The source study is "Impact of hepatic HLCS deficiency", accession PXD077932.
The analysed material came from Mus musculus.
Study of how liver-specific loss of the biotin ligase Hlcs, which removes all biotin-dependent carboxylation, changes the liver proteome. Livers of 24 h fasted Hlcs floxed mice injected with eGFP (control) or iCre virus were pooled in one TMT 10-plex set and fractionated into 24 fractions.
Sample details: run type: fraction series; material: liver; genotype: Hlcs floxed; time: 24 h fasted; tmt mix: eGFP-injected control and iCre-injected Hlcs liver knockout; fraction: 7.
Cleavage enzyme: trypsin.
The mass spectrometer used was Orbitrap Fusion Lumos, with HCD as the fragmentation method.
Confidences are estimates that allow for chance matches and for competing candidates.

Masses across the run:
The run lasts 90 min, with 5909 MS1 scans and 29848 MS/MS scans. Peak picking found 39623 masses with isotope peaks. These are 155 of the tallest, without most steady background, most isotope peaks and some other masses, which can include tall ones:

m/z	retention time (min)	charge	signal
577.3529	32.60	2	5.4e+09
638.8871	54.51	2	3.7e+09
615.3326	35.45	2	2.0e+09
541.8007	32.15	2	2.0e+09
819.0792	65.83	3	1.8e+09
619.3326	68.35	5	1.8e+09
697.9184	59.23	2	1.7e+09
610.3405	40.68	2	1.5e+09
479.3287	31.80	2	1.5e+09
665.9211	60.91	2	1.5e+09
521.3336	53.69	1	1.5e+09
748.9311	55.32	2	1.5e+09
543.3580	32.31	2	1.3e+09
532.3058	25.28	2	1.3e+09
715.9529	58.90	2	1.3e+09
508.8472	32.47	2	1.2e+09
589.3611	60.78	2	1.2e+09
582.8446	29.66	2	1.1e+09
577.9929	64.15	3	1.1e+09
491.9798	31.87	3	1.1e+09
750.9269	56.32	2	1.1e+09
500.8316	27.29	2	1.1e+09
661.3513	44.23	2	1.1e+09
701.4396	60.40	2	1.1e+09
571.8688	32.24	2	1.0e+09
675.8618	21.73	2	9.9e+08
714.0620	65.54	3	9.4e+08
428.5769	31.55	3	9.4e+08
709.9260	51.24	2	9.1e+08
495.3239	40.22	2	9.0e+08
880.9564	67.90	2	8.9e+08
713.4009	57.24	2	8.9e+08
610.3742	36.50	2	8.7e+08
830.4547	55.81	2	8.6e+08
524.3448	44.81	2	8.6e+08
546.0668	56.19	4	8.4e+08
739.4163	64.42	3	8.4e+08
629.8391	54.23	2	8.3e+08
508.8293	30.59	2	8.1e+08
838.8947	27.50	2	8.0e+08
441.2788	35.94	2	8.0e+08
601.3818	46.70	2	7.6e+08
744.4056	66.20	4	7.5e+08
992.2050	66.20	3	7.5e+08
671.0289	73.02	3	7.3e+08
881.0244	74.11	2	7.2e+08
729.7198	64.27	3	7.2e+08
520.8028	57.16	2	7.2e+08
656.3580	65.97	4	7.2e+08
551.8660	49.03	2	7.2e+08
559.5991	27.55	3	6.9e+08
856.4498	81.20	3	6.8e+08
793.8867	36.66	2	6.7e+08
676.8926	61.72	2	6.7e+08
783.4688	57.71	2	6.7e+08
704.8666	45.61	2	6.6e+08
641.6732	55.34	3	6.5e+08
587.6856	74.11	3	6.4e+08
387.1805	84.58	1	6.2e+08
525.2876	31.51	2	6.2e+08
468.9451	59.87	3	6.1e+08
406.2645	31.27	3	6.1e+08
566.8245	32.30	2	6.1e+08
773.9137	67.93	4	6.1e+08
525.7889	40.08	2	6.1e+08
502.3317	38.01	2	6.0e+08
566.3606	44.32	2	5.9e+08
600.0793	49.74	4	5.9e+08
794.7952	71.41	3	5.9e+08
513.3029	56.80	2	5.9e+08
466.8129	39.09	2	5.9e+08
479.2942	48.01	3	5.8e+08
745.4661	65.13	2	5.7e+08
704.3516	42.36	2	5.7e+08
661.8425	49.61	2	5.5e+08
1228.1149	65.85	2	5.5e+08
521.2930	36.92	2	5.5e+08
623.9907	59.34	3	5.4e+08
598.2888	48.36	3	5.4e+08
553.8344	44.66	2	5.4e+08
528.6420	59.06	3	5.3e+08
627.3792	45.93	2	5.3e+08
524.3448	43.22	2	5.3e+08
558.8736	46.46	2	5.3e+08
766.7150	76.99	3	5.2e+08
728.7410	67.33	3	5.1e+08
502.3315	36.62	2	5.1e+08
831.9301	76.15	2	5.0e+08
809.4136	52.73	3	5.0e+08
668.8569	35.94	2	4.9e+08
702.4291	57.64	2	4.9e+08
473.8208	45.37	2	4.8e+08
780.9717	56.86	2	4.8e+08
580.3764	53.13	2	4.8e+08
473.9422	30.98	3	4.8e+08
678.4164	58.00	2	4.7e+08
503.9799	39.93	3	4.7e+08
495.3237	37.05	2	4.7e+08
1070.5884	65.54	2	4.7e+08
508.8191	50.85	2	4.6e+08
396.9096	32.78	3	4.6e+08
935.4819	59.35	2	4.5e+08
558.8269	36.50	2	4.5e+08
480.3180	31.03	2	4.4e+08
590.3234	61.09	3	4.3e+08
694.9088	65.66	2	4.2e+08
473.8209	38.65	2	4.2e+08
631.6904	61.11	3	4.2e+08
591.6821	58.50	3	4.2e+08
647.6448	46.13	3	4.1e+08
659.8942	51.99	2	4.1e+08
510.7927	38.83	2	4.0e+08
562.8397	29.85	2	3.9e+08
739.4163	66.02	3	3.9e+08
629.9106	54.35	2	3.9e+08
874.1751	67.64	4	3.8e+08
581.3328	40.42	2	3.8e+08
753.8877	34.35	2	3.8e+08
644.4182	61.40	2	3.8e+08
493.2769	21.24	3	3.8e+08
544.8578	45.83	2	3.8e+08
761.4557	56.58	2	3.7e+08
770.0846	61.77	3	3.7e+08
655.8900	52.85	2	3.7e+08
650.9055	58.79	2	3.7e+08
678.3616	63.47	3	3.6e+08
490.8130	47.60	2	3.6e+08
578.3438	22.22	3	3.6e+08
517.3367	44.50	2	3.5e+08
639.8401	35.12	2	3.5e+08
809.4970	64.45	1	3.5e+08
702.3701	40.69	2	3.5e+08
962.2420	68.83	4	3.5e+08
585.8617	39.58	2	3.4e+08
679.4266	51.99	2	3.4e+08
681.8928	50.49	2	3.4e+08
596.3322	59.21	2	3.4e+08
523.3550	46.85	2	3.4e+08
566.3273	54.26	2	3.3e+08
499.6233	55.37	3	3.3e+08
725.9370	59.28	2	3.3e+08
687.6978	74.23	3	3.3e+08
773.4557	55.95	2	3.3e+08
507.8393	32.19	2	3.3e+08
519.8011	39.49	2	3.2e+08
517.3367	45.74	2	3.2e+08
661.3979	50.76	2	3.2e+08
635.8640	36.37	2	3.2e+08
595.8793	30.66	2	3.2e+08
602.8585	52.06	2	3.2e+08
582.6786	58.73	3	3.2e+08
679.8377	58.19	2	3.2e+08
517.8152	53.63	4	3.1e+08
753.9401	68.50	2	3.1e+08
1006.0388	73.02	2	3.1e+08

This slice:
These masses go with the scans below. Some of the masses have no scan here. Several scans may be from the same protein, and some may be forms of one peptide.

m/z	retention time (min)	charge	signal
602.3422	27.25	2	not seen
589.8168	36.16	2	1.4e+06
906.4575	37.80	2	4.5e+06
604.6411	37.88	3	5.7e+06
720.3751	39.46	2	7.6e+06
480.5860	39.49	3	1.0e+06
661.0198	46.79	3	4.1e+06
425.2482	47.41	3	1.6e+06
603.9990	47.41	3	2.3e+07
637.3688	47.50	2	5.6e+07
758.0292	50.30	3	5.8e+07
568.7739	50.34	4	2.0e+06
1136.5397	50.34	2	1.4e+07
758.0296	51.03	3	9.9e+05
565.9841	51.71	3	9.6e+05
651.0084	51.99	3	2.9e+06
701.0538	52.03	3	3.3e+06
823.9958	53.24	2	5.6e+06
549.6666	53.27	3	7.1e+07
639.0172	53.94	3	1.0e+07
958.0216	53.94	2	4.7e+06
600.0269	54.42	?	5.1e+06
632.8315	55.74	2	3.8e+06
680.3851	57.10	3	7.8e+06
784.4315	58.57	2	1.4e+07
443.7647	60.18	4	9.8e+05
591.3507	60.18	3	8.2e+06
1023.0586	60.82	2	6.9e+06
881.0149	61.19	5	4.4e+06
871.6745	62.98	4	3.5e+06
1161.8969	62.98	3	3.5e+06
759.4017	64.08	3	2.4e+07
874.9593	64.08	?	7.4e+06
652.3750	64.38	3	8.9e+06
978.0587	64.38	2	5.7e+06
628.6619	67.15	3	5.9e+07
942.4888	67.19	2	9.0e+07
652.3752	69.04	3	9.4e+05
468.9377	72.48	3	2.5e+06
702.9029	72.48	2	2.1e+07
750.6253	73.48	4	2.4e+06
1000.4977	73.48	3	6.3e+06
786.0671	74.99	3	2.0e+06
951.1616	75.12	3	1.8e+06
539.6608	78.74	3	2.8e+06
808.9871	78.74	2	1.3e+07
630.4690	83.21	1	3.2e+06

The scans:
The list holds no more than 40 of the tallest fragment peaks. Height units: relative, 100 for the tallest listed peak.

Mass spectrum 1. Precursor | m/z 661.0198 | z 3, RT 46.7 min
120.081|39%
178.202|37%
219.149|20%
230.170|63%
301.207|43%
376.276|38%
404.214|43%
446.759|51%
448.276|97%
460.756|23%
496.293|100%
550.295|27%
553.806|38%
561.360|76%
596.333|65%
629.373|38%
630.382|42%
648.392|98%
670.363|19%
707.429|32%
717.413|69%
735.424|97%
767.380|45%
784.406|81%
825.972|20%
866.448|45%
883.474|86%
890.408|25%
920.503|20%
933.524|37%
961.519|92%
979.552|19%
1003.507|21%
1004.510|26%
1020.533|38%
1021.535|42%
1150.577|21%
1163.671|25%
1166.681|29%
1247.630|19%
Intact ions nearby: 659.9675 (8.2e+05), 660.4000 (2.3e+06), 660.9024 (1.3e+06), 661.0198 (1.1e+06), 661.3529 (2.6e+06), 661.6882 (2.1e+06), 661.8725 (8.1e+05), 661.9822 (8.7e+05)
Peak assignments:
670.36: y6
784.41: y7
883.47: y8
1020.53: y9
301.21: b1
448.28: b2
561.36: b3
648.39: b4
735.42: b5
961.52: b7
866.45: y8-NH3
1003.51: y9-NH3
630.38: b4-H2O
717.41: b5-H2O
707.43: a5
933.52: a7
120.08: imm F
230.17: tag ion
1004.51: y9-NH3 13C
1021.54: y9 13C
Best candidate: [TMT6plex]-AFLSSPEHVNRPINGN
Reliability: high
Runners-up: n/a
From: Glutathione S-transferase P 1 (Gstp1, P19157) (or a close relative)

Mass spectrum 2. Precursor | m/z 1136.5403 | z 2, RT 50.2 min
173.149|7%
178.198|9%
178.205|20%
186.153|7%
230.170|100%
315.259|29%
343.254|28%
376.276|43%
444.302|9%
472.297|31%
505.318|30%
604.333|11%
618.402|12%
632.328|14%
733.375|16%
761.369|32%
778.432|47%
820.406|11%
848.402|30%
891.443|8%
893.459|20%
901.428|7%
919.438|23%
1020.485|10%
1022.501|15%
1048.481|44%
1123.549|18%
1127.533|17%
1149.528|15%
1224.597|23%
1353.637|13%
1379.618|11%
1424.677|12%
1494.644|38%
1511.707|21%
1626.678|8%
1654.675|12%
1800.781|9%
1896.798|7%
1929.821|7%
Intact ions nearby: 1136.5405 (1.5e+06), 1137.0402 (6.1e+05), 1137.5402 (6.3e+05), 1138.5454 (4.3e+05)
Peak assignments:
376.28: y1
505.32: y2
618.40: y3
778.43: y4
893.46: y5
1022.50: y6
1123.55: y7
1224.60: y8
1353.64: y9
1424.68: y10
1511.71: y11
1800.78: y13
1929.82: y14
343.25: b1
472.30: b2
632.33: b3
761.37: b4
848.40: b5
919.44: b6
1048.48: b7
1149.53: b8
1379.62: b10
1494.64: b11
1654.68: b12
1896.80: b14
901.43: b6-H2O
315.26: a1
444.30: a2
604.33: a3
733.38: a4
820.41: a5
891.44: a6
1020.49: a7
1626.68: a12
1127.53: parent-H2O²⁺
230.17: tag ion
Best candidate: [TMT6plex]-IEC[Carbamidomethyl]ESAETTEDC[Carbamidomethyl]IEK[TMT6plex]
Reliability: high
Runners-up: n/a
From: Serotransferrin (Tf, Q921I1)

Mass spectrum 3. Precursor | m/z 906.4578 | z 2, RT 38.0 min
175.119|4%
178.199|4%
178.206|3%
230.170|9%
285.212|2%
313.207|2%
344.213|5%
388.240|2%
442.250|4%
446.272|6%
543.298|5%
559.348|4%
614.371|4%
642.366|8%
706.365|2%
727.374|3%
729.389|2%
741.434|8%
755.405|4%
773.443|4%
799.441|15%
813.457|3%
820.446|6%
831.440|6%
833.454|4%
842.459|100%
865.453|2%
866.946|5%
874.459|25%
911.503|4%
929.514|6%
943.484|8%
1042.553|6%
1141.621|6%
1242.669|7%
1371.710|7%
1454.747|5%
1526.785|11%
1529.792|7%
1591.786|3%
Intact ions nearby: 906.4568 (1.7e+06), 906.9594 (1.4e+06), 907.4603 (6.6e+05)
Peak assignments:
175.12: y1
446.27: y4
706.37: b4
755.41: y7-CH4SO
943.48: y9-CH4SO
1042.55: y10-CH4SO
1141.62: y11-CH4SO
1242.67: y12-CH4SO
1371.71: y13-CH4SO
442.25: b2-CH4SO
543.30: b3-CH4SO
642.37: b4-CH4SO
741.43: b5-CH4SO
929.51: b7-CH4SO
874.46: parent-CH4SO²⁺
230.17: tag ion
Best candidate: [TMT6plex]-M[Oxidation]ETVVTSPM[Oxidation]EGTIR
Reliability: low
Runners-up: n/a
From: Pyruvate carboxylase, mitochondrial (Pc, Q05920), if the peptide is right

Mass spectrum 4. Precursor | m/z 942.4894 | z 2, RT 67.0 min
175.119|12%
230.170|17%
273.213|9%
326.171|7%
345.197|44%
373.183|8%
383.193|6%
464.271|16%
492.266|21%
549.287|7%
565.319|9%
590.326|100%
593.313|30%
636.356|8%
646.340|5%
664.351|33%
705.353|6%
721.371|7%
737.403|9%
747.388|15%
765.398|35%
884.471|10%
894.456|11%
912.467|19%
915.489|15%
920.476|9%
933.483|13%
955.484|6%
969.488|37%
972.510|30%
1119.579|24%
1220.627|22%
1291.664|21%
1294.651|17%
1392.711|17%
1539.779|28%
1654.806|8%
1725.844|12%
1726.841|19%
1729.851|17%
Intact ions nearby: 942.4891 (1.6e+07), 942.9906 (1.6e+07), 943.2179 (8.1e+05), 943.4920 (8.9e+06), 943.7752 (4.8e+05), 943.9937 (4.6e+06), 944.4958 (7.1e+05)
Peak assignments:
175.12: y1
590.33: y5
705.35: y6
915.49: y8
972.51: y9
1119.58: y10
1220.63: y11
1291.66: y12
646.34: y12²⁺
1392.71: y13
1539.78: y14
345.20: b1
492.27: b2
593.31: b3
664.35: b4
765.40: b5
912.47: b6
969.49: b7
1294.65: b10
373.18: y3-NH3
955.48: y9-NH3
747.39: b5-H2O
894.46: b6-H2O
464.27: a2
565.32: a3
636.36: a4
737.40: a5
884.47: a6
933.48: parent-H2O²⁺
326.17: internal PLD
383.19: internal GPLD
230.17: tag ion
Best candidate: [TMT6plex]-DFTATFGPLDSLNTR
Reliability: high
Runners-up: n/a
From: Pyruvate carboxylase, mitochondrial (Pc, Q05920)

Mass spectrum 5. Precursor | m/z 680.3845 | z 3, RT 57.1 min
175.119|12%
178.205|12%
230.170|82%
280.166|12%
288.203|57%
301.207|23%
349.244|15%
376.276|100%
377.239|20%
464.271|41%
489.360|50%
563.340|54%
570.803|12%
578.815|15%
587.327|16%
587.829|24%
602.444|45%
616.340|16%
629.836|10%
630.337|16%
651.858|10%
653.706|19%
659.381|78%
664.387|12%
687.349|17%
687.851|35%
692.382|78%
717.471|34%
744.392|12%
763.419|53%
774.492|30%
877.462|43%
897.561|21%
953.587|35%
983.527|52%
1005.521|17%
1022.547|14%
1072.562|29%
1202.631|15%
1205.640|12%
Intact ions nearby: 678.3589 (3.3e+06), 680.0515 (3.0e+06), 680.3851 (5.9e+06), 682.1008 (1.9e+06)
Peak assignments:
376.28: y1
489.36: y2
602.44: y3
717.47: y4
774.49: y5
301.21: b1
464.27: b2
563.34: b3
692.38: b4
763.42: b5
877.46: b6
1005.52: b7
664.39: a4
230.17: tag ion
Best candidate: [TMT6plex]-AYVEANQM[Oxidation]LGDLIK[TMT6plex]
Reliability: fairly high
Runners-up: n/a
From: Pyruvate carboxylase, mitochondrial (Pc, Q05920)

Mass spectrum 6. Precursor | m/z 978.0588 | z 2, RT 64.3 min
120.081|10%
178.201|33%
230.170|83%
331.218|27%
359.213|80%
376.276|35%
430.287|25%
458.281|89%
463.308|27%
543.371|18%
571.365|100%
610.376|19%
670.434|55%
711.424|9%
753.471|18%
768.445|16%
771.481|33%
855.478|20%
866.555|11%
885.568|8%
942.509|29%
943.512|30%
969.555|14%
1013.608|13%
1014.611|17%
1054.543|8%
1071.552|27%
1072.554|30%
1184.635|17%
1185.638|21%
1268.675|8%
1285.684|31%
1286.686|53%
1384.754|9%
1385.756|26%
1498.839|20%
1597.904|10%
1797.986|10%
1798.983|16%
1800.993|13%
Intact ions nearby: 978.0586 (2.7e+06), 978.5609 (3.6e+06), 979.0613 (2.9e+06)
Peak assignments:
376.28: y1
463.31: y2
610.38: y3
711.42: y4
768.45: y5
855.48: y6
942.51: y7
1071.55: y8
1184.64: y9
1285.68: y10
1384.75: y11
359.21: b1
458.28: b2
571.37: b3
670.43: b4
771.48: b5
1013.61: b7
753.47: b5-H2O
866.56: b6-H2O
331.22: a1
430.29: a2
543.37: a3
120.08: imm F
230.17: tag ion
943.51: y7 13C
1072.55: y8 13C
1185.64: y9 13C
Best candidate: [TMT6plex]-EVLVTIESSGTFSK[TMT6plex]
Reliability: high
Runners-up: n/a
From: Pregnancy zone protein (Pzp, Q61838)

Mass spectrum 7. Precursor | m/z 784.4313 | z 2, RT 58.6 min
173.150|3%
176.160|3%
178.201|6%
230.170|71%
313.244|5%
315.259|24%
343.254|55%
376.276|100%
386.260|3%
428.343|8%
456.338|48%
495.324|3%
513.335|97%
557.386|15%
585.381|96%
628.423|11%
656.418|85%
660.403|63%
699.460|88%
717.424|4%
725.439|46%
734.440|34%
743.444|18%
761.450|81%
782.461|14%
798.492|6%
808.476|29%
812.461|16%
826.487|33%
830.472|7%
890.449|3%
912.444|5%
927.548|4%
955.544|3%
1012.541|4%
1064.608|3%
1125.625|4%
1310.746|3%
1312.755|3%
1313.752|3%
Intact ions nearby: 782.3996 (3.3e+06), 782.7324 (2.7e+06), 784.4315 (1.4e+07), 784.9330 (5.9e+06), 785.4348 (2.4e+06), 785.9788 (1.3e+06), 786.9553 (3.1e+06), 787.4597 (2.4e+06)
Peak assignments:
376.28: y1
513.34: y2
660.40: y3
761.45: y4
912.44: y5
343.25: b1
456.34: b2
585.38: b3
656.42: b4
495.32: y2-H2O
743.44: y4-H2O
890.45: b6-H2O
315.26: a1
428.34: a2
557.39: a3
628.42: a4
230.17: tag ion
Best candidate: [TMT6plex]-LLEAC[Trioxidation]TFHK[TMT6plex]
Reliability: fairly high
Runners-up: n/a
From: Serotransferrin (Tf, Q921I1)

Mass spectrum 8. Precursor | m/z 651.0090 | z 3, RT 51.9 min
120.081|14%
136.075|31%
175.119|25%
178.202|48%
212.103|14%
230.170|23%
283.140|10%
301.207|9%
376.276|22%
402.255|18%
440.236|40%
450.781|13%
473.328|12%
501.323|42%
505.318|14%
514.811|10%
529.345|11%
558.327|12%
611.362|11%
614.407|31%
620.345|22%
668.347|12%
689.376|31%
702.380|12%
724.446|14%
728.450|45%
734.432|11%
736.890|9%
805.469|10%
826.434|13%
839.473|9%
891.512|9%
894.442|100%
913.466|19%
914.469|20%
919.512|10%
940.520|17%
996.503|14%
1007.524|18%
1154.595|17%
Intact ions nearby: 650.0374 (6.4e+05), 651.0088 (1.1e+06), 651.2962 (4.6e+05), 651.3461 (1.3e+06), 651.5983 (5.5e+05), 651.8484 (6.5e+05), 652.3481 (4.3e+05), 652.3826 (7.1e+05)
Peak assignments:
175.12: y1
529.35: y4
689.38: y5
826.43: y6
913.47: y7
301.21: b1
402.26: b2
501.32: b3
614.41: b4
728.45: b5
891.51: b6
996.50: y8-CH4SO
473.33: a3
136.08: imm Y
230.17: tag ion
914.47: y7 13C
Best candidate: [TMT6plex]-ATVLNYM[Oxidation]SHC[Carbamidomethyl]IQIR
Reliability: high
Runners-up: n/a
From: Pregnancy zone protein (Pzp, Q61838)

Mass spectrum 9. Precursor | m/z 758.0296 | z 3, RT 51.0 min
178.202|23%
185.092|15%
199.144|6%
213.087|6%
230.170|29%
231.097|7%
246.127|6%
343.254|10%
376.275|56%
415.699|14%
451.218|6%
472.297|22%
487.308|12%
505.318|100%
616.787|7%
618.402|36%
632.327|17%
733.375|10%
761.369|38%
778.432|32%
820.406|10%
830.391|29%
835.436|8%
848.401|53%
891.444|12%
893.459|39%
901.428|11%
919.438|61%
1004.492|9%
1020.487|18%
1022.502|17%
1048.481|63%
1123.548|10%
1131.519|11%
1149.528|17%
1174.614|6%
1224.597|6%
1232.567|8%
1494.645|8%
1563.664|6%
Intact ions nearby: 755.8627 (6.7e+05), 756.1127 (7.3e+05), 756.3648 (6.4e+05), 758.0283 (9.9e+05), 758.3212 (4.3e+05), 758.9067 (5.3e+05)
The same neutral mass as scan 2, in a different charge state. Shared peaks include scan 2's y1, y2, y3, y4, y5, y6, y7 and y8.
Peak assignments:
376.28: y1
505.32: y2
618.40: y3
778.43: y4
893.46: y5
1022.50: y6
1123.55: y7
1224.60: y8
343.25: b1
472.30: b2
632.33: b3
761.37: b4
848.40: b5
919.44: b6
1048.48: b7
1149.53: b8
1494.65: b11
487.31: y2-H2O
1004.49: y6-H2O
830.39: b5-H2O
901.43: b6-H2O
1131.52: b8-H2O
1232.57: b9-H2O
733.38: a4
820.41: a5
891.44: a6
1020.49: a7
213.09: internal ET-H2O
231.10: internal ET
230.17: tag ion
Best candidate: [TMT6plex]-IEC[Carbamidomethyl]ESAETTEDC[Carbamidomethyl]IEK[TMT6plex]
Reliability: high
Runners-up: n/a
From: Serotransferrin (Tf, Q921I1)

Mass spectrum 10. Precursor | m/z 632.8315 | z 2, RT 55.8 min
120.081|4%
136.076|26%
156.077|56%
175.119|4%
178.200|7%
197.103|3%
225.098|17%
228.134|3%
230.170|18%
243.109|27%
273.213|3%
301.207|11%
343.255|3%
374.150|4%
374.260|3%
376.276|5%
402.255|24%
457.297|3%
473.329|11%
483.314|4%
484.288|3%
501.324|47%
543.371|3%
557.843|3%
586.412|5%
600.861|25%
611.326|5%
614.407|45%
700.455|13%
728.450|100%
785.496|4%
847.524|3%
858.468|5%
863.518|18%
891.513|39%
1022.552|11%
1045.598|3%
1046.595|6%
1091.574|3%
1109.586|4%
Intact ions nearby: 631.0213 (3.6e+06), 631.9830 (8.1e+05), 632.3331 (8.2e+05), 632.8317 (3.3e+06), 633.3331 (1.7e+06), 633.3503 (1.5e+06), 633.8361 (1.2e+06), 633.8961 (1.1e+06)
Against scan 8, the neutral mass is about 686.36 Da lighter. Recurring here: that scan's b1, b2, b3, b4, b5 and b6.
Peak assignments:
156.08: y1
243.11: y2
374.15: y3
301.21: b1
402.26: b2
501.32: b3
614.41: b4
728.45: b5
891.51: b6
1022.55: b7
1109.59: b8
225.10: y2-H2O
483.31: b3-H2O
1091.57: b8-H2O
273.21: a1
374.26: a2
473.33: a3
586.41: a4
700.46: a5
863.52: a6
228.13: internal LN
136.08: imm Y
230.17: tag ion
Best candidate: [TMT6plex]-ATVLNYMSH
Reliability: high
Runners-up: n/a
From: Pregnancy zone protein (Pzp, Q61838)

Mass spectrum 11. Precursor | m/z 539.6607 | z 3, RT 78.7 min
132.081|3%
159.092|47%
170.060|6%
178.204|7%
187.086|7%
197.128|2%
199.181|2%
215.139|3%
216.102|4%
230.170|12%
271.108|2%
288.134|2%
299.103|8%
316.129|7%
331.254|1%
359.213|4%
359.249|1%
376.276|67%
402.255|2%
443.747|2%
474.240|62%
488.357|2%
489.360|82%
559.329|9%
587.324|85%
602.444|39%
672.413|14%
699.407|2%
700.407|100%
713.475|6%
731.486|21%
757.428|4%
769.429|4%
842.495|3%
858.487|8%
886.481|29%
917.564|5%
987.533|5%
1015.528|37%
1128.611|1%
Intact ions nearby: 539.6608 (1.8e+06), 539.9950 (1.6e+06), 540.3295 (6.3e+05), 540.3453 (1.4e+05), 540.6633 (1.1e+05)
Peak assignments:
376.28: y1
489.36: y2
602.44: y3
731.49: y4
917.56: y5
359.21: b1
474.24: b2
587.32: b3
700.41: b4
886.48: b5
1015.53: b6
1128.61: b7
359.25: y1-NH3
713.48: y4-H2O
559.33: a3
672.41: a4
858.49: a5
987.53: a6
288.13: internal WE-CO
316.13: internal WE
159.09: imm W
230.17: tag ion
Best candidate: [TMT6plex]-EDLIWEILK[TMT6plex]
Reliability: high
Runners-up: n/a
From: Serotransferrin (Tf, Q921I1)

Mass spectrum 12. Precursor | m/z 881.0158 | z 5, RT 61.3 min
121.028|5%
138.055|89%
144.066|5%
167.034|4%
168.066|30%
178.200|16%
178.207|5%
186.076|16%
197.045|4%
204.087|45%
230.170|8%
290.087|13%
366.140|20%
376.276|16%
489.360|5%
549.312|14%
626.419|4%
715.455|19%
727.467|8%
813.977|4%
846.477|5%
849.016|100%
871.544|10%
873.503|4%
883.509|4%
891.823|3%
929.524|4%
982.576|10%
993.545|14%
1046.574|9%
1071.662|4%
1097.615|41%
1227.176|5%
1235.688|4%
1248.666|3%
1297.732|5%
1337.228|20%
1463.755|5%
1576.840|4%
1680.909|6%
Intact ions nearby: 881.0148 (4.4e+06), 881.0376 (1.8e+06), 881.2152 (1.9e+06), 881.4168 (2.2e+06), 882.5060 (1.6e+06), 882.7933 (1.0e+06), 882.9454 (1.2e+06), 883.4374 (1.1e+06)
Peak assignments:
376.28: y1
489.36: y2
626.42: y3
727.47: y4
929.52: y6
1097.62: y8
549.31: y8²⁺
1297.73: y10
1680.91: y14
138.06: ox HexNAc fragment
144.07: ox HexNAc fragment
168.07: ox HexNAc-2H2O
186.08: ox HexNAc-H2O
204.09: ox HexNAc
290.09: ox NeuGc-H2O
366.14: ox HexHexNAc
891.82: Y1³⁺
1235.69: Y0²⁺
1337.23: Y1²⁺
230.17: tag ion
Best candidate: [TMT6plex]-VN[Glycan:HexNAc4Hex5NeuGc1]LSFPSAQSLPASDTHLK[TMT6plex] via the M+1 peak
Reliability: fairly high
Runners-up: n/a
From: Pregnancy zone protein (Pzp, Q61838)

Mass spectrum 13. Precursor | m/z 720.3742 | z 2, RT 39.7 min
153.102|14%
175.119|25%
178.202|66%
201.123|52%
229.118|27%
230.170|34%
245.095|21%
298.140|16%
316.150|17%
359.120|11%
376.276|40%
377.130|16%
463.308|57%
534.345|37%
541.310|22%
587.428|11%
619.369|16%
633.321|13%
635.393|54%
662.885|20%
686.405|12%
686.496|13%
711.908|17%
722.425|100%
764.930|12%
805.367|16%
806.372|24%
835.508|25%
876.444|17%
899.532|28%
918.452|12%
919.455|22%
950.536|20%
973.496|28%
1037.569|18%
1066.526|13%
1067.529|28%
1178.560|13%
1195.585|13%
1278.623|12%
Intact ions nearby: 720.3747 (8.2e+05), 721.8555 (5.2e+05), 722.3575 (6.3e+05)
Peak assignments:
376.28: y1
463.31: y2
534.35: y3
635.39: y4
722.43: y5
835.51: y6
950.54: y7
1037.57: y8
229.12: b2
316.15: b3
298.14: b3-H2O
201.12: a2
377.13: internal SSSD
230.17: tag ion
Best candidate: DLSSSDLSTASK[TMT6plex]
Reliability: high
Runners-up: n/a
From: Pregnancy zone protein (Pzp, Q61838)

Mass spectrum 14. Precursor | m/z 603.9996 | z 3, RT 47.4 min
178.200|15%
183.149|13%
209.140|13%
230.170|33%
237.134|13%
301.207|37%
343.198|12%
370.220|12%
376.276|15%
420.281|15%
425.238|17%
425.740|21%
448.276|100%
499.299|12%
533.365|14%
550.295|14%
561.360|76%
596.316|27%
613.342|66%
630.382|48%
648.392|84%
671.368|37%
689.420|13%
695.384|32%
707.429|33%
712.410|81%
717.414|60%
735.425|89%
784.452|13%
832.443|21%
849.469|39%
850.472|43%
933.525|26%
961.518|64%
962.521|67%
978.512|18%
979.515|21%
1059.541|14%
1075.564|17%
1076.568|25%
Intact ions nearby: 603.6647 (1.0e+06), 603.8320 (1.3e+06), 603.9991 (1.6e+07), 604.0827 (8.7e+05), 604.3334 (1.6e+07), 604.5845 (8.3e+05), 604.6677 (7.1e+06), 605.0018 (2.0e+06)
Relative to scan 1, the neutral mass is about 171.06 Da lighter. Shared peaks include scan 1's b1, b2, b3, b4, b5 and b7. Shifted by that mass: that scan's y6 to 499.30 (y4 here), y7 to 613.34 (y5 here), y8 to 712.41 (y6 here), y9 to 849.47 (y7 here).
Peak assignments:
343.20: y3
499.30: y4
613.34: y5
712.41: y6
849.47: y7
425.24: y7²⁺
978.51: y8
1075.56: y9
301.21: b1
448.28: b2
561.36: b3
648.39: b4
735.43: b5
961.52: b7
596.32: y5-NH3
695.38: y6-NH3
832.44: y7-NH3
630.38: b4-H2O
717.41: b5-H2O
420.28: a2
533.37: a3
707.43: a5
933.53: a7
209.14: internal HV-CO
237.13: internal HV
370.22: internal VNR
230.17: tag ion
962.52: b7 13C
979.52: y8 13C
Best candidate: [TMT6plex]-AFLSSPEHVNRPIN
Reliability: high
Runners-up: n/a
From: Glutathione S-transferase P 1 (Gstp1, P19157) (or a close relative)

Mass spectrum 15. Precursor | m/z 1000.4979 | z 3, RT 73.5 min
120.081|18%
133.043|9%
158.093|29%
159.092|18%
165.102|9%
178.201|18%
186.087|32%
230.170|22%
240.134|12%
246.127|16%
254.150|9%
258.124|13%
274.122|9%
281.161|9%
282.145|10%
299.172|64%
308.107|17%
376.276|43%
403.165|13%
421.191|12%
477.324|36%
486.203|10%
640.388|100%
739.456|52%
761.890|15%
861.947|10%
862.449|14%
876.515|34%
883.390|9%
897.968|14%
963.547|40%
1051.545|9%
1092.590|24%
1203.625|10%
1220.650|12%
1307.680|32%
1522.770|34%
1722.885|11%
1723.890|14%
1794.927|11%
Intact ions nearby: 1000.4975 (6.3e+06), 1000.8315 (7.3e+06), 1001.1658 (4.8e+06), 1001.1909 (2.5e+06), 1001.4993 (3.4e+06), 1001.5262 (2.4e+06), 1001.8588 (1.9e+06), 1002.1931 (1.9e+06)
Peak assignments:
376.28: y1
477.32: y2
640.39: y3
739.46: y4
876.52: y5
963.55: y6
1092.59: y7
1220.65: y8
1307.68: y9
1522.77: y11
761.89: y11²⁺
1722.89: y13
861.95: y13²⁺
186.09: b2
299.17: b3
1203.63: y8-NH3
281.16: b3-H2O
282.15: b3-NH3
158.09: a2
246.13: internal C[Carbamidomethyl]L-CO
258.12: internal AW
274.12: internal C[Carbamidomethyl]L
308.11: internal FC[Carbamidomethyl]
403.17: internal C[Carbamidomethyl]LE
421.19: internal LFC[Carbamidomethyl]
120.08: imm F
133.04: imm C(cam)
159.09: imm W
230.17: tag ion
862.45: y13²⁺ 13C
1723.89: y13 13C
Best candidate: NALFC[Carbamidomethyl]LETAWASISQSQESHVYTK[TMT6plex]
Reliability: high
Runners-up: n/a
From: Pregnancy zone protein (Pzp, Q61838)

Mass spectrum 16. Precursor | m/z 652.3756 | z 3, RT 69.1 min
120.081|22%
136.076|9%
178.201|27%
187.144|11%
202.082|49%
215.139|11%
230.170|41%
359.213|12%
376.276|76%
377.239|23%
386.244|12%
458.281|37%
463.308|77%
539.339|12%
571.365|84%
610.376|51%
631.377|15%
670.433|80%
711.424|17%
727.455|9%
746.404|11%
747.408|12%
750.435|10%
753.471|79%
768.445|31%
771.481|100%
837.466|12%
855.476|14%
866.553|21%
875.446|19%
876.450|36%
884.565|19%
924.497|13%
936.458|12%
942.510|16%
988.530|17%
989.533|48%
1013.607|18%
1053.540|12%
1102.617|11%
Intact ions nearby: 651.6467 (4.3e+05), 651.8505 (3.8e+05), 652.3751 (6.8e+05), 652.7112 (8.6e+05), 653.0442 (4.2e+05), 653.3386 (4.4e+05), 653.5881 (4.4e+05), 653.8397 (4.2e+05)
Same neutral mass as scan 6, at another charge, but 5 min later. The peaks in common include scan 6's b7, y1, y2, y3, y4, y5, y6 and y7.
Peak assignments:
376.28: y1
463.31: y2
610.38: y3
711.42: y4
768.45: y5
855.48: y6
942.51: y7
359.21: b1
458.28: b2
571.37: b3
670.43: b4
771.48: b5
884.57: b6
1013.61: b7
750.44: y5-H2O
837.47: y6-H2O
924.50: y7-H2O
1053.54: y8-H2O
753.47: b5-H2O
866.55: b6-H2O
187.14: internal TI-CO
215.14: internal TI
120.08: imm F
230.17: tag ion
Best candidate: [TMT6plex]-EVLVTIESSGTFSK[TMT6plex]
Reliability: high
Runners-up: n/a
From: Pregnancy zone protein (Pzp, Q61838)

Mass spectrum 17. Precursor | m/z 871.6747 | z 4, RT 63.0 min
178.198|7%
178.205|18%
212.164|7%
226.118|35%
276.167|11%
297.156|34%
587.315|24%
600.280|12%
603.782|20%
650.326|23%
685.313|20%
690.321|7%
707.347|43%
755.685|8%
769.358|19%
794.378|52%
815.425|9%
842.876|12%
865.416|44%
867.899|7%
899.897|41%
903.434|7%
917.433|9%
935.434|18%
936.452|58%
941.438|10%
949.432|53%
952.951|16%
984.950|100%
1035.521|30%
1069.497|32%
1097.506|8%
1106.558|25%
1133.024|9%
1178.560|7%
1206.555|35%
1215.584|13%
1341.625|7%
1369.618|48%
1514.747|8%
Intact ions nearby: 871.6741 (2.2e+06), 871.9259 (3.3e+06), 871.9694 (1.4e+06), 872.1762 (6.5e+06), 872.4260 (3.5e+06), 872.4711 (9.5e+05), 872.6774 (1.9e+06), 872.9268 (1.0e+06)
Peak assignments:
650.33: y6
707.35: y7
865.42: y9
936.45: y10
1035.52: y11
1106.56: y12
794.38: b4
941.44: b5
1069.50: b6
1206.56: b7
603.78: b7²⁺
1369.62: b8
685.31: b8²⁺
769.36: b10²⁺
842.88: b11²⁺
899.90: b13²⁺
949.43: b14²⁺
984.95: b15²⁺
1097.51: b17²⁺
1133.02: b18²⁺
690.32: y7-NH3
1178.56: a7
1341.63: a8
226.12: internal PQ
297.16: internal APQ
Best candidate: [TMT6plex]-FC[Carbamidomethyl]QEFQHYPAM[Oxidation]GGVAPQALAVAASGPGSSFR
Reliability: high
Runners-up: n/a
From: Pregnancy zone protein (Pzp, Q61838)

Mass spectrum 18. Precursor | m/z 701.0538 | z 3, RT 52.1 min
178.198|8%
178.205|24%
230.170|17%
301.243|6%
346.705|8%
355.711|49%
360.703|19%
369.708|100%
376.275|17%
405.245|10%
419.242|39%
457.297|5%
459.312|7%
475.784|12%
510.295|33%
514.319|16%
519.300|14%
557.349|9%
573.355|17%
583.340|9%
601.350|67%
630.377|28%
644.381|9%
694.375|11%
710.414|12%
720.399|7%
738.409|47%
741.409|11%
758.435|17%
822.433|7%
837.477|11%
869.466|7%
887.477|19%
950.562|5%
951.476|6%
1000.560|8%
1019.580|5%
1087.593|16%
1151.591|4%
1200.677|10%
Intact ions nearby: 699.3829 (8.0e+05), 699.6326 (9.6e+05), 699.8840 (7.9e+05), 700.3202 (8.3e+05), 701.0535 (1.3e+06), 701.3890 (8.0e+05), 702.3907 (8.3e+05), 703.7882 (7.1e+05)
Peak assignments:
376.28: y1
694.38: y4
822.43: y5
951.48: y6
1151.59: y8
457.30: b2
514.32: b3
601.35: b4
738.41: b5
369.71: b5²⁺
837.48: b6
419.24: b6²⁺
950.56: b7
475.78: b7²⁺
519.30: b8²⁺
459.31: y2-CH4SO
630.38: y4-CH4SO
758.44: y5-CH4SO
887.48: y6-CH4SO
1000.56: y7-CH4SO
1087.59: y8-CH4SO
1200.68: y9-CH4SO
583.34: b4-H2O
720.40: b5-H2O
360.70: b5-H2O²⁺
1019.58: b8-H2O
510.30: b8-H2O²⁺
573.36: a4
710.41: a5
230.17: tag ion
Best candidate: [TMT6plex]-NLGSHVLSLEQGNM[Oxidation]K[TMT6plex]
Reliability: high
Runners-up: n/a
From: Pregnancy zone protein (Pzp, Q61838)

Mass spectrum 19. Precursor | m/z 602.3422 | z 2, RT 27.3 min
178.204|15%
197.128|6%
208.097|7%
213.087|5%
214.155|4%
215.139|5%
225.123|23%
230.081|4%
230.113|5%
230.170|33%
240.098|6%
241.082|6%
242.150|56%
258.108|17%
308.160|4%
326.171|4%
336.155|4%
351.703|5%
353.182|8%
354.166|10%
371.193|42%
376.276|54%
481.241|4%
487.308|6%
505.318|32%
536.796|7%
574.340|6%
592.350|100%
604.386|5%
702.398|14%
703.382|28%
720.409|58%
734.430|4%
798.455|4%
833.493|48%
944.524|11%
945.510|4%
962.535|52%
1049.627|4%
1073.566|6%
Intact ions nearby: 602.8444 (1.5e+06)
Peak assignments:
376.28: y1
505.32: y2
592.35: y3
720.41: y4
833.49: y5
962.54: y6
242.15: b2
371.19: b3
487.31: y2-H2O
574.34: y3-H2O
702.40: y4-H2O
703.38: y4-NH3
351.70: y4-H2O²⁺
944.52: y6-H2O
945.51: y6-NH3
1073.57: y7-NH3
536.80: y7-H2O²⁺
225.12: b2-NH3
353.18: b3-H2O
354.17: b3-NH3
214.16: a2
230.11: internal QE-CO
240.10: internal QE-H2O
258.11: internal QE
230.17: tag ion
Best candidate: IQELQSEK[TMT6plex]
Reliability: high
Runners-up: n/a
From: Rho-associated protein kinase 1 (Rock1, P70335)

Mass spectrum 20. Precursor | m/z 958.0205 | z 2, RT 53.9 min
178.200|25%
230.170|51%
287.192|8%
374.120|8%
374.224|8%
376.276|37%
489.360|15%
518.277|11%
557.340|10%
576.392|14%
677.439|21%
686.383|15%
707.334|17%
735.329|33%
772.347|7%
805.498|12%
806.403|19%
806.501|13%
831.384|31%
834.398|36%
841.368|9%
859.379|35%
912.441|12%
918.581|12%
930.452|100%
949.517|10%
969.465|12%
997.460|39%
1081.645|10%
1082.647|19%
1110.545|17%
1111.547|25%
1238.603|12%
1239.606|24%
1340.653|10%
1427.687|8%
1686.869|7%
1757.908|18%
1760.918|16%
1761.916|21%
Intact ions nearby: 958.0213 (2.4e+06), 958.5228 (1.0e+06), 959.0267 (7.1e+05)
Peak assignments:
376.28: y1
489.36: y2
576.39: y3
677.44: y4
805.50: y5
918.58: y6
1081.65: y7
287.19: b1
374.22: b2
518.28: b4
735.33: b6
834.40: b7
997.46: b8
1110.55: b9
1238.60: b10
707.33: a6
806.40: a7
969.47: a8
949.52: parent-NH3²⁺
230.17: tag ion
Best candidate: [TMT6plex]-GSGSGC[Carbamidomethyl]VYLQTSLK[TMT6plex]
Reliability: high
Runners-up: n/a
From: Pregnancy zone protein (Pzp, Q61838)

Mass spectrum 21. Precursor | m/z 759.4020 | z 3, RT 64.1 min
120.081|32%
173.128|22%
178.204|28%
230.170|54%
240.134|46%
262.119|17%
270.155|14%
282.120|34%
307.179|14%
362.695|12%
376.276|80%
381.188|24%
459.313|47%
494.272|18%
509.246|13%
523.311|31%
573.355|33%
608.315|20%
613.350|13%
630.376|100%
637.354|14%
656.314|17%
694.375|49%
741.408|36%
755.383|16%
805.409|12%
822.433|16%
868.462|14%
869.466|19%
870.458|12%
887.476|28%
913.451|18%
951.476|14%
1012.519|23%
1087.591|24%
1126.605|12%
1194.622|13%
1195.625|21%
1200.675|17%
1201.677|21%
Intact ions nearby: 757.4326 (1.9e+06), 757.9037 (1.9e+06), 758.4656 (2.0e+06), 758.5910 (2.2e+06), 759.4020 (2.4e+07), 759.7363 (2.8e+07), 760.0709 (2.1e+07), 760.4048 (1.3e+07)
Against scan 18, the neutral mass is about 175.04 Da heavier. Shared peaks include scan 18's y1, y4, y5 and y6. Shifted by that mass: that scan's b5 to 913.45 (b9 here), b6 to 1012.52 (b10 here).
Peak assignments:
376.28: y1
523.31: y2
637.35: y3
694.38: y4
822.43: y5
951.48: y6
913.45: b9
1012.52: b10
459.31: y2-CH4SO
573.36: y3-CH4SO
630.38: y4-CH4SO
805.41: y5-NH3
887.48: y6-CH4SO
1087.59: y8-CH4SO
1200.68: y9-CH4SO
240.13: b3-H2O
1194.62: b12-H2O
282.12: internal GSH
381.19: internal GSHV
120.08: imm F
230.17: tag ion
1201.68: y9-CH4SO 13C
Best candidate: GSIFNLGSHVLSLEQGNM[Oxidation]K[TMT6plex]
Reliability: fairly high
Runners-up: n/a
From: Pregnancy zone protein (Pzp, Q61838)

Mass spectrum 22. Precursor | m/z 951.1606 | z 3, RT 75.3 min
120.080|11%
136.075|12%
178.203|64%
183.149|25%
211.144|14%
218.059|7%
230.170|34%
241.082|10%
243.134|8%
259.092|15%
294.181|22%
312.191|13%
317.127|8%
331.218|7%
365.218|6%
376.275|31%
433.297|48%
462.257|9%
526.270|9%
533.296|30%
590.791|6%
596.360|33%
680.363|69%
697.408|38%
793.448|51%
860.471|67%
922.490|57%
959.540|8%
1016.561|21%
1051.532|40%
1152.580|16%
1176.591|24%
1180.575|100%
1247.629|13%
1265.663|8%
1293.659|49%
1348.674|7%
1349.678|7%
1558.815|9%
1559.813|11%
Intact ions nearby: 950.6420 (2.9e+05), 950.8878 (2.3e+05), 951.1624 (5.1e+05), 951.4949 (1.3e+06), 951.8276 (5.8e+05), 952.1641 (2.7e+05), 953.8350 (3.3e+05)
Peak assignments:
376.28: y1
433.30: y2
596.36: y3
697.41: y4
860.47: y5
959.54: y6
1016.56: y7
1176.59: y8
1247.63: y9
1348.67: y10
1558.82: y12
331.22: b1
462.26: b2
533.30: b3
680.36: b4
793.45: b5
922.49: b6
1051.53: b7
1180.58: b8
1293.66: b9
1152.58: a8
1265.66: a9
183.15: internal LP-CO
211.14: internal LP
218.06: internal C[Carbamidomethyl]G
241.08: internal EE-H2O
243.13: internal LE
259.09: internal EE
294.18: internal PIT-H2O
312.19: internal PIT
317.13: internal C[Carbamidomethyl]GV
120.08: imm F
136.08: imm Y
230.17: tag ion
1349.68: y10 13C
1559.81: y12 13C
Best candidate: [TMT6plex]-TMAFLEEELPITAC[Carbamidomethyl]GVYTYGK[TMT6plex]
Reliability: high
Runners-up: n/a
From: Pregnancy zone protein (Pzp, Q61838)

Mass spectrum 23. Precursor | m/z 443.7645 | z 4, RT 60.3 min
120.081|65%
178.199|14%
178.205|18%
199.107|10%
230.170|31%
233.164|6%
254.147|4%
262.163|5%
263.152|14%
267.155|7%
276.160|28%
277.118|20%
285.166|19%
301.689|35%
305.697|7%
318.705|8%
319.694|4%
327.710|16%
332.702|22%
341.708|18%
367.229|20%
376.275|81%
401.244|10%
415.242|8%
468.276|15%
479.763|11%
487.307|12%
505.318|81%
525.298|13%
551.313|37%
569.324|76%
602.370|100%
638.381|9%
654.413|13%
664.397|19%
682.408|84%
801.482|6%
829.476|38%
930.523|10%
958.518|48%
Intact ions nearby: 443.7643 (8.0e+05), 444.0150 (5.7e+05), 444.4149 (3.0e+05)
Peak assignments:
376.28: y1
505.32: y2
602.37: y3
301.69: y3²⁺
367.23: b1
468.28: b2
569.32: b3
285.17: b3²⁺
682.41: b4
341.71: b4²⁺
829.48: b5
415.24: b5²⁺
958.52: b6
479.76: b6²⁺
487.31: y2-H2O
551.31: b3-H2O
276.16: b3-H2O²⁺
664.40: b4-H2O
332.70: b4-H2O²⁺
654.41: a4
801.48: a5
930.52: a6
277.12: internal FE
120.08: imm F
230.17: tag ion
Best candidate: [TMT6plex]-HTTIFEVLPEK[TMT6plex]
Reliability: high
Runners-up: n/a
From: Serotransferrin (Tf, Q921I1)

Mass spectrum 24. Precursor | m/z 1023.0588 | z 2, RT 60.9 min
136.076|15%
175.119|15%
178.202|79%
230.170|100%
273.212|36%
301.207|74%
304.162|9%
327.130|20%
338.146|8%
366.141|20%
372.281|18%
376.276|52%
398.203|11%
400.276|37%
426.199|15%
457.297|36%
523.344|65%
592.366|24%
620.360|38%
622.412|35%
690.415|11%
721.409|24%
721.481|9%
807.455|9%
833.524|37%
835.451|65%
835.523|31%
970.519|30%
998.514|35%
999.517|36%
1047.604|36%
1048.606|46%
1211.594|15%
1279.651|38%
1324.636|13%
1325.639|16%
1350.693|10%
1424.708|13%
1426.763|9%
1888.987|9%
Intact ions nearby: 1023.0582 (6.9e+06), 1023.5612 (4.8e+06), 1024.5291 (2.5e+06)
Peak assignments:
376.28: y1
523.34: y2
622.41: y3
721.48: y4
835.52: y5
1047.60: y7
301.21: b1
400.28: b2
457.30: b3
620.36: b4
721.41: b5
835.45: b6
998.51: b7
1324.64: b10
273.21: a1
372.28: a2
592.37: a4
807.46: a6
970.52: a7
327.13: internal PDN
426.20: internal PDNV
136.08: imm Y
230.17: tag ion
999.52: b7 13C
1048.61: y7 13C
1325.64: b10 13C
Best candidate: [TMT6plex]-AVGYTNYPDNVVFK[TMT6plex]
Reliability: high
Runners-up: n/a
From: Pyruvate carboxylase, mitochondrial (Pc, Q05920)

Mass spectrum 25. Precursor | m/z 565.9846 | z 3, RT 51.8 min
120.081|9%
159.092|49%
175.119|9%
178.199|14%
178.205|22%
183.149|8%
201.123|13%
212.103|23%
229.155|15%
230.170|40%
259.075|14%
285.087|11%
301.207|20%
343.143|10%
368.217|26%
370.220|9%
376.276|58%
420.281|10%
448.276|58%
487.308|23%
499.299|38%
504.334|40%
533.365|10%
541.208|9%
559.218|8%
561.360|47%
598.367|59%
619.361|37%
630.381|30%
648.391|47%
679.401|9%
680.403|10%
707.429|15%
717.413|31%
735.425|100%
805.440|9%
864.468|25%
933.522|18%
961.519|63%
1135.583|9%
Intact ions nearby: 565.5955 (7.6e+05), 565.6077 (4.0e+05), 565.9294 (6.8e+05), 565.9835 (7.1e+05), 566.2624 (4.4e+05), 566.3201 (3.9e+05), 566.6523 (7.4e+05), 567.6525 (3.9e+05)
Against scan 14, the neutral mass is about 114.04 Da lighter. Shared peaks include scan 14's b1, b2, b3, b4, b5 and b7. Shifted by that mass, divided by the ion's charge: scan 14's y3 to 229.16 (y2 here), y5 to 499.30 (y4 here), y6 to 598.37 (y5 here), y7²⁺ to 368.22 (y6²⁺ here), y8 to 864.47 (y7 here).
Peak assignments:
229.16: y2
499.30: y4
598.37: y5
368.22: y6²⁺
864.47: y7
1135.58: y10
301.21: b1
448.28: b2
561.36: b3
648.39: b4
735.43: b5
961.52: b7
630.38: b4-H2O
717.41: b5-H2O
420.28: a2
533.37: a3
707.43: a5
933.52: a7
201.12: internal LS
370.22: internal VNR
120.08: imm F
230.17: tag ion
Best candidate: [TMT6plex]-AFLSSPEHVNRPI
Reliability: high
Runners-up: n/a
From: Glutathione S-transferase P 1 (Gstp1, P19157) (or a close relative)

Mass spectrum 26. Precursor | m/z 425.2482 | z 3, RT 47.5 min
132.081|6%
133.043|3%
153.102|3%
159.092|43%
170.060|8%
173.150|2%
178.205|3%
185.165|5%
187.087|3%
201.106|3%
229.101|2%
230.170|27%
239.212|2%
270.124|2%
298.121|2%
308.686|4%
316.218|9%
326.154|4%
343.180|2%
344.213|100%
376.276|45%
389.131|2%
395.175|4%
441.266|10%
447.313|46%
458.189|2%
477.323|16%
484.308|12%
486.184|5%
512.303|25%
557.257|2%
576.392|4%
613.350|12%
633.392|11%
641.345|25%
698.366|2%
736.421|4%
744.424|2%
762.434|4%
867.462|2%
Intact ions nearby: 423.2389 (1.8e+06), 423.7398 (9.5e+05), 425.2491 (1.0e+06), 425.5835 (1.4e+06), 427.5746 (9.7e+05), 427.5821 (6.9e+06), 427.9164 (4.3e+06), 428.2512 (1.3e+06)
Peak assignments:
376.28: y1
447.31: y2
633.39: y3
762.43: y4
344.21: b1
441.27: b2
512.30: b3
641.35: b4
308.69: y3-NH3²⁺
744.42: y4-H2O
316.22: a1
484.31: a3
613.35: a4
159.09: imm W
230.17: tag ion
Best candidate: [TMT6plex]-NPAEWAK[TMT6plex]
Reliability: high
Runners-up: n/a
From: Serotransferrin (Tf, Q921I1)

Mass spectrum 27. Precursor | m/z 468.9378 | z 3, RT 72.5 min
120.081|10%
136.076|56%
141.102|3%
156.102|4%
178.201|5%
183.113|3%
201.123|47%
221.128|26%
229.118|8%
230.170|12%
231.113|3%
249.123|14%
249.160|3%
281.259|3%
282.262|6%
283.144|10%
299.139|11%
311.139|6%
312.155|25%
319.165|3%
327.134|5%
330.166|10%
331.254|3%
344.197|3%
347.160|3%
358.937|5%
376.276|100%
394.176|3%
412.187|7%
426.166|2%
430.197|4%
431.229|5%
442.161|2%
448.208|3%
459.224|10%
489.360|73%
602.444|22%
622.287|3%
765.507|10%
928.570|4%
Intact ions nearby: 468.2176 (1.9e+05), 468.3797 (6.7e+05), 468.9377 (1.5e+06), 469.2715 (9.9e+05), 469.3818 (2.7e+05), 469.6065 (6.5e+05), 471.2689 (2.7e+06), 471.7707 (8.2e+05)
Peak assignments:
376.28: y1
489.36: y2
602.44: y3
765.51: y4
928.57: y5
229.12: b2
330.17: b3
312.16: b3-H2O
459.22: b4-H2O
622.29: b5-H2O
201.12: a2
221.13: internal TF-CO
231.11: internal TF-H2O
249.12: internal TF
283.14: internal FY-CO
299.14: internal YY-CO
311.14: internal FY
327.13: internal YY
394.18: internal TFY-H2O
412.19: internal TFY
120.08: imm F
136.08: imm Y
230.17: tag ion
Best candidate: DLTFYYLIK[TMT6plex]
Reliability: high
Runners-up: n/a
From: Pregnancy zone protein (Pzp, Q61838)

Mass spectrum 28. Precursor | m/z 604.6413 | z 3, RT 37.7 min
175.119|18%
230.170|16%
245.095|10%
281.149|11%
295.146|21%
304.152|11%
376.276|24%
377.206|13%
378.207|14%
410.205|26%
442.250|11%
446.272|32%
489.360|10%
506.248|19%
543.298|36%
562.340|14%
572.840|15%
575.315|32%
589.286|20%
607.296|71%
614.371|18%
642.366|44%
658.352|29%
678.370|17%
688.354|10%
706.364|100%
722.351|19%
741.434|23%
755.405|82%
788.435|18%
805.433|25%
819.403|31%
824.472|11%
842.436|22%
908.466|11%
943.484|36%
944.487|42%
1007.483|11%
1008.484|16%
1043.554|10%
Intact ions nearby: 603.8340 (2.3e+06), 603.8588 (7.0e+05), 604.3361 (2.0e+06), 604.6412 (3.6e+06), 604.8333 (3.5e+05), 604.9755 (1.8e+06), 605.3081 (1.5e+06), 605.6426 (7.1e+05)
Peak assignments:
175.12: y1
446.27: y4
575.32: y5
722.35: y6
819.40: y7
410.21: y7²⁺
1007.48: y9
377.21: b1
506.25: b2
607.30: b3
706.36: b4
805.43: b5
658.35: y6-CH4SO
755.41: y7-CH4SO
378.21: y7-CH4SO²⁺
842.44: y8-CH4SO
943.48: y9-CH4SO
442.25: b2-CH4SO
543.30: b3-CH4SO
589.29: b3-H2O
642.37: b4-CH4SO
688.35: b4-H2O
741.43: b5-CH4SO
678.37: a4
245.10: internal PM[Oxidation]
230.17: tag ion
944.49: y9-CH4SO 13C
Best candidate: [TMT6plex]-M[Oxidation]ETVVTSPM[Oxidation]EGTIR
Reliability: high
Runners-up: n/a
From: Pyruvate carboxylase, mitochondrial (Pc, Q05920)

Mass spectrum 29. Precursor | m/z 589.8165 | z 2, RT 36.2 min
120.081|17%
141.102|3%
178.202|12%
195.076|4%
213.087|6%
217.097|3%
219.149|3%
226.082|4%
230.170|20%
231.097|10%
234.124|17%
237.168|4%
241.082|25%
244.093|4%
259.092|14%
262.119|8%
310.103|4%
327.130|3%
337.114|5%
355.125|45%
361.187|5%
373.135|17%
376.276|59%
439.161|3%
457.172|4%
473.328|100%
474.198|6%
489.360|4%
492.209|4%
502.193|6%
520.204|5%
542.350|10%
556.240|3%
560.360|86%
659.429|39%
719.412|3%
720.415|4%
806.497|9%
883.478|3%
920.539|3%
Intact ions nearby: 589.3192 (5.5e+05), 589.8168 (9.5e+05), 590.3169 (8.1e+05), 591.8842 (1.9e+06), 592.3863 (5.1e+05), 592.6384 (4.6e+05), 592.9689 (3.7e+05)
Peak assignments:
376.28: y1
473.33: y2
560.36: y3
659.43: y4
806.50: y5
920.54: y6
259.09: b2
373.14: b3
520.20: b4
542.35: y3-H2O
241.08: b2-H2O
355.13: b3-H2O
502.19: b4-H2O
231.10: a2
492.21: a4
226.08: internal EN-H2O
234.12: internal NF-CO
244.09: internal EN
262.12: internal NF
361.19: internal NFV
120.08: imm F
230.17: tag ion
Best candidate: EENFVSPK[TMT6plex]
Reliability: high
Runners-up: n/a
From: Insulin-like growth factor 2 mRNA-binding protein 3 (Igf2bp3, Q9CPN8)

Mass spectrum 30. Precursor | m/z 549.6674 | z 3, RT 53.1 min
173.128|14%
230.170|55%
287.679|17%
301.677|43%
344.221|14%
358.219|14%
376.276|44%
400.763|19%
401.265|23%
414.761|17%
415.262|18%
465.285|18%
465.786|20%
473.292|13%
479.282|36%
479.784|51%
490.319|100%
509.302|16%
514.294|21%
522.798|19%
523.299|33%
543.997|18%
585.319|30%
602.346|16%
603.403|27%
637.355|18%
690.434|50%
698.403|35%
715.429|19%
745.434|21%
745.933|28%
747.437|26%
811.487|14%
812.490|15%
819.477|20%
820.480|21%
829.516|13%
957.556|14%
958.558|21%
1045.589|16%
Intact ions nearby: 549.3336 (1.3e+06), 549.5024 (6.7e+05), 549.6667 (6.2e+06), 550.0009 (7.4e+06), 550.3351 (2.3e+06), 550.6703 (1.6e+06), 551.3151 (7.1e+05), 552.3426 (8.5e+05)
Peak assignments:
376.28: y1
490.32: y2
603.40: y3
690.43: y4
819.48: y5
602.35: b3
301.68: b3²⁺
715.43: b4
358.22: b4²⁺
414.76: b5²⁺
957.56: b6
479.28: b6²⁺
522.80: b7²⁺
473.29: y2-NH3
585.32: b3-NH3
698.40: b4-NH3
811.49: b5-NH3
230.17: tag ion
Best candidate: [TMT6plex]-RSELLESLNK[TMT6plex]
Reliability: high
Runners-up: n/a
From: Pregnancy zone protein (Pzp, Q61838)

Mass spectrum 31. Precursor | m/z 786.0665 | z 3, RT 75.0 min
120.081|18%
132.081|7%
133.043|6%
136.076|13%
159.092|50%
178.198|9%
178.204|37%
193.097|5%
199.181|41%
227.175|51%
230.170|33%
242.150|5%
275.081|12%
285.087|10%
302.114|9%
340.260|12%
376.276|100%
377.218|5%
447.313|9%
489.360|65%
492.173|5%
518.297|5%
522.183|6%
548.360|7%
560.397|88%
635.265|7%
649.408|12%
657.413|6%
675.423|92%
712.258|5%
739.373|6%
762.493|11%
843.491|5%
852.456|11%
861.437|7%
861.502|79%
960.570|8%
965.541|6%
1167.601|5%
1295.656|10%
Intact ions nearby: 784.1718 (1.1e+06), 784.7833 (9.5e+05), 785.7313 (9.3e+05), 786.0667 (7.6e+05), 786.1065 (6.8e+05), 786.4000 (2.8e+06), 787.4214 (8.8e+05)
Peak assignments:
376.28: y1
489.36: y2
560.40: y3
675.42: y4
861.50: y5
960.57: y6
227.18: b2
340.26: b3
861.44: b8
657.41: y4-H2O
843.49: y5-H2O
739.37: y10-H2O²⁺
199.18: a2
242.15: internal LAG
275.08: internal NC[Carbamidomethyl]
302.11: internal WD
492.17: internal DDFN
120.08: imm F
133.04: imm C(cam)
136.08: imm Y
159.09: imm W
230.17: tag ion
Best candidate: LLLAGYDDFNC[Carbamidomethyl]NVWDALK[TMT6plex]
Reliability: high
Runners-up: n/a
From: Guanine nucleotide-binding protein G(I)/G(S)/G(T) subunit beta-1 (Gnb1, P62874)

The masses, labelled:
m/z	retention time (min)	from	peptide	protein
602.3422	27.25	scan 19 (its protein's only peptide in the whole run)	IQELQSEK[TMT6plex]	Rock1 (rests on one peptide)
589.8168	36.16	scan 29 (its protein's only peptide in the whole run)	EENFVSPK[TMT6plex]	Igf2bp3 (rests on one peptide)
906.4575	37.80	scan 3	[TMT6plex]-M[Oxidation]ETVVTSPM[Oxidation]EGTIR (uncertain)	Pc, if the peptide is right
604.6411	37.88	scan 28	[TMT6plex]-M[Oxidation]ETVVTSPM[Oxidation]EGTIR	Pc
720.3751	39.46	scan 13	DLSSSDLSTASK[TMT6plex]	Pzp
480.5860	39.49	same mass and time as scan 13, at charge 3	DLSSSDLSTASK[TMT6plex]	Pzp
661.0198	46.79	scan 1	[TMT6plex]-AFLSSPEHVNRPINGN	Gstp1 (or a close relative)
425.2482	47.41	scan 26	[TMT6plex]-NPAEWAK[TMT6plex]	Tf
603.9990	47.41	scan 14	[TMT6plex]-AFLSSPEHVNRPIN	Gstp1 (or a close relative)
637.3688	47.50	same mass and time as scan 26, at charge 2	[TMT6plex]-NPAEWAK[TMT6plex]	Tf
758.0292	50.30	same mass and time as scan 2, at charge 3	[TMT6plex]-IEC[Carbamidomethyl]ESAETTEDC[Carbamidomethyl]IEK[TMT6plex]	Tf
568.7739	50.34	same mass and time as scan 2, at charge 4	[TMT6plex]-IEC[Carbamidomethyl]ESAETTEDC[Carbamidomethyl]IEK[TMT6plex]	Tf
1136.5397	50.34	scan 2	[TMT6plex]-IEC[Carbamidomethyl]ESAETTEDC[Carbamidomethyl]IEK[TMT6plex]	Tf
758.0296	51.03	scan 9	[TMT6plex]-IEC[Carbamidomethyl]ESAETTEDC[Carbamidomethyl]IEK[TMT6plex]	Tf
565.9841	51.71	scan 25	[TMT6plex]-AFLSSPEHVNRPI	Gstp1 (or a close relative)
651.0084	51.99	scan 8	[TMT6plex]-ATVLNYM[Oxidation]SHC[Carbamidomethyl]IQIR	Pzp
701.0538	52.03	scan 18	[TMT6plex]-NLGSHVLSLEQGNM[Oxidation]K[TMT6plex]	Pzp
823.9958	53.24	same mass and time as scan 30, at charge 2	[TMT6plex]-RSELLESLNK[TMT6plex]	Pzp
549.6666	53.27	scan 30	[TMT6plex]-RSELLESLNK[TMT6plex]	Pzp
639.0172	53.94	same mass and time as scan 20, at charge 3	[TMT6plex]-GSGSGC[Carbamidomethyl]VYLQTSLK[TMT6plex]	Pzp
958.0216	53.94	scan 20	[TMT6plex]-GSGSGC[Carbamidomethyl]VYLQTSLK[TMT6plex]	Pzp
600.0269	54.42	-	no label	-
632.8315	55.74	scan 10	[TMT6plex]-ATVLNYMSH	Pzp
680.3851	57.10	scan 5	[TMT6plex]-AYVEANQM[Oxidation]LGDLIK[TMT6plex]	Pc
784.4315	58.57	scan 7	[TMT6plex]-LLEAC[Trioxidation]TFHK[TMT6plex]	Tf
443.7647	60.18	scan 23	[TMT6plex]-HTTIFEVLPEK[TMT6plex]	Tf
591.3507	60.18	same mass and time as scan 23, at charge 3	[TMT6plex]-HTTIFEVLPEK[TMT6plex]	Tf
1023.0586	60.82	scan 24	[TMT6plex]-AVGYTNYPDNVVFK[TMT6plex]	Pc
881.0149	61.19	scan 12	[TMT6plex]-VN[Glycan:HexNAc4Hex5NeuGc1]LSFPSAQSLPASDTHLK[TMT6plex] via the M+1 peak	Pzp
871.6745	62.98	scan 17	[TMT6plex]-FC[Carbamidomethyl]QEFQHYPAM[Oxidation]GGVAPQALAVAASGPGSSFR	Pzp
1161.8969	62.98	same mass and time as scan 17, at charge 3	[TMT6plex]-FC[Carbamidomethyl]QEFQHYPAM[Oxidation]GGVAPQALAVAASGPGSSFR	Pzp
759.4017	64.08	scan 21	GSIFNLGSHVLSLEQGNM[Oxidation]K[TMT6plex]	Pzp
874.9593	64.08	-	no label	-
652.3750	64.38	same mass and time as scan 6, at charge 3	[TMT6plex]-EVLVTIESSGTFSK[TMT6plex]	Pzp
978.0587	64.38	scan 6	[TMT6plex]-EVLVTIESSGTFSK[TMT6plex]	Pzp
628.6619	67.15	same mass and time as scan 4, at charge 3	[TMT6plex]-DFTATFGPLDSLNTR	Pc
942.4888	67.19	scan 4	[TMT6plex]-DFTATFGPLDSLNTR	Pc
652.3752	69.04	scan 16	[TMT6plex]-EVLVTIESSGTFSK[TMT6plex]	Pzp
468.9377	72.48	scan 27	DLTFYYLIK[TMT6plex]	Pzp
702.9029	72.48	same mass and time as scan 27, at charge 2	DLTFYYLIK[TMT6plex]	Pzp
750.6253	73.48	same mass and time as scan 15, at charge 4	NALFC[Carbamidomethyl]LETAWASISQSQESHVYTK[TMT6plex]	Pzp
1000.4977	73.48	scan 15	NALFC[Carbamidomethyl]LETAWASISQSQESHVYTK[TMT6plex]	Pzp
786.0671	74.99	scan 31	LLLAGYDDFNC[Carbamidomethyl]NVWDALK[TMT6plex]	Gnb1
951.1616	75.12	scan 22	[TMT6plex]-TMAFLEEELPITAC[Carbamidomethyl]GVYTYGK[TMT6plex]	Pzp
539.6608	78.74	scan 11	[TMT6plex]-EDLIWEILK[TMT6plex]	Tf
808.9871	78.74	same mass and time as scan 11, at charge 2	[TMT6plex]-EDLIWEILK[TMT6plex]	Tf
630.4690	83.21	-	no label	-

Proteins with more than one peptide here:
- Scans 1, 14 and 25: 3 peptides of Glutathione S-transferase P 1 (Gstp1, P19157). These scans cover residues 192-207 of its 210 residues. Each could also come from a close relative.
- Scans 2, 7, 9, 11, 23 and 26: 5 peptides of Serotransferrin (Tf, Q921I1). These scans cover residues 226-236, 279-287, 384-398, 566-572 and 688-696 of its 697 residues.
- Scans 4, 5, 24 and 28: 4 peptides of Pyruvate carboxylase, mitochondrial (Pc, Q05920). These scans cover residues 648-661, 893-906, 1022-1036 and 1145-1158 of its 1178 residues. Scan 3 may belong here too.
- Scans 6, 8, 10, 12, 13, 15, 16, 17, 18, 20, 21, 22, 27 and 30: 13 peptides of Pregnancy zone protein (Pzp, Q61838). These scans cover residues 236-256, 491-499, 502-520, 567-585, 688-718, 824-837, 1136-1159, 1175-1184, 1240-1251, 1293-1306 and 1334-1347 of its 1495 residues.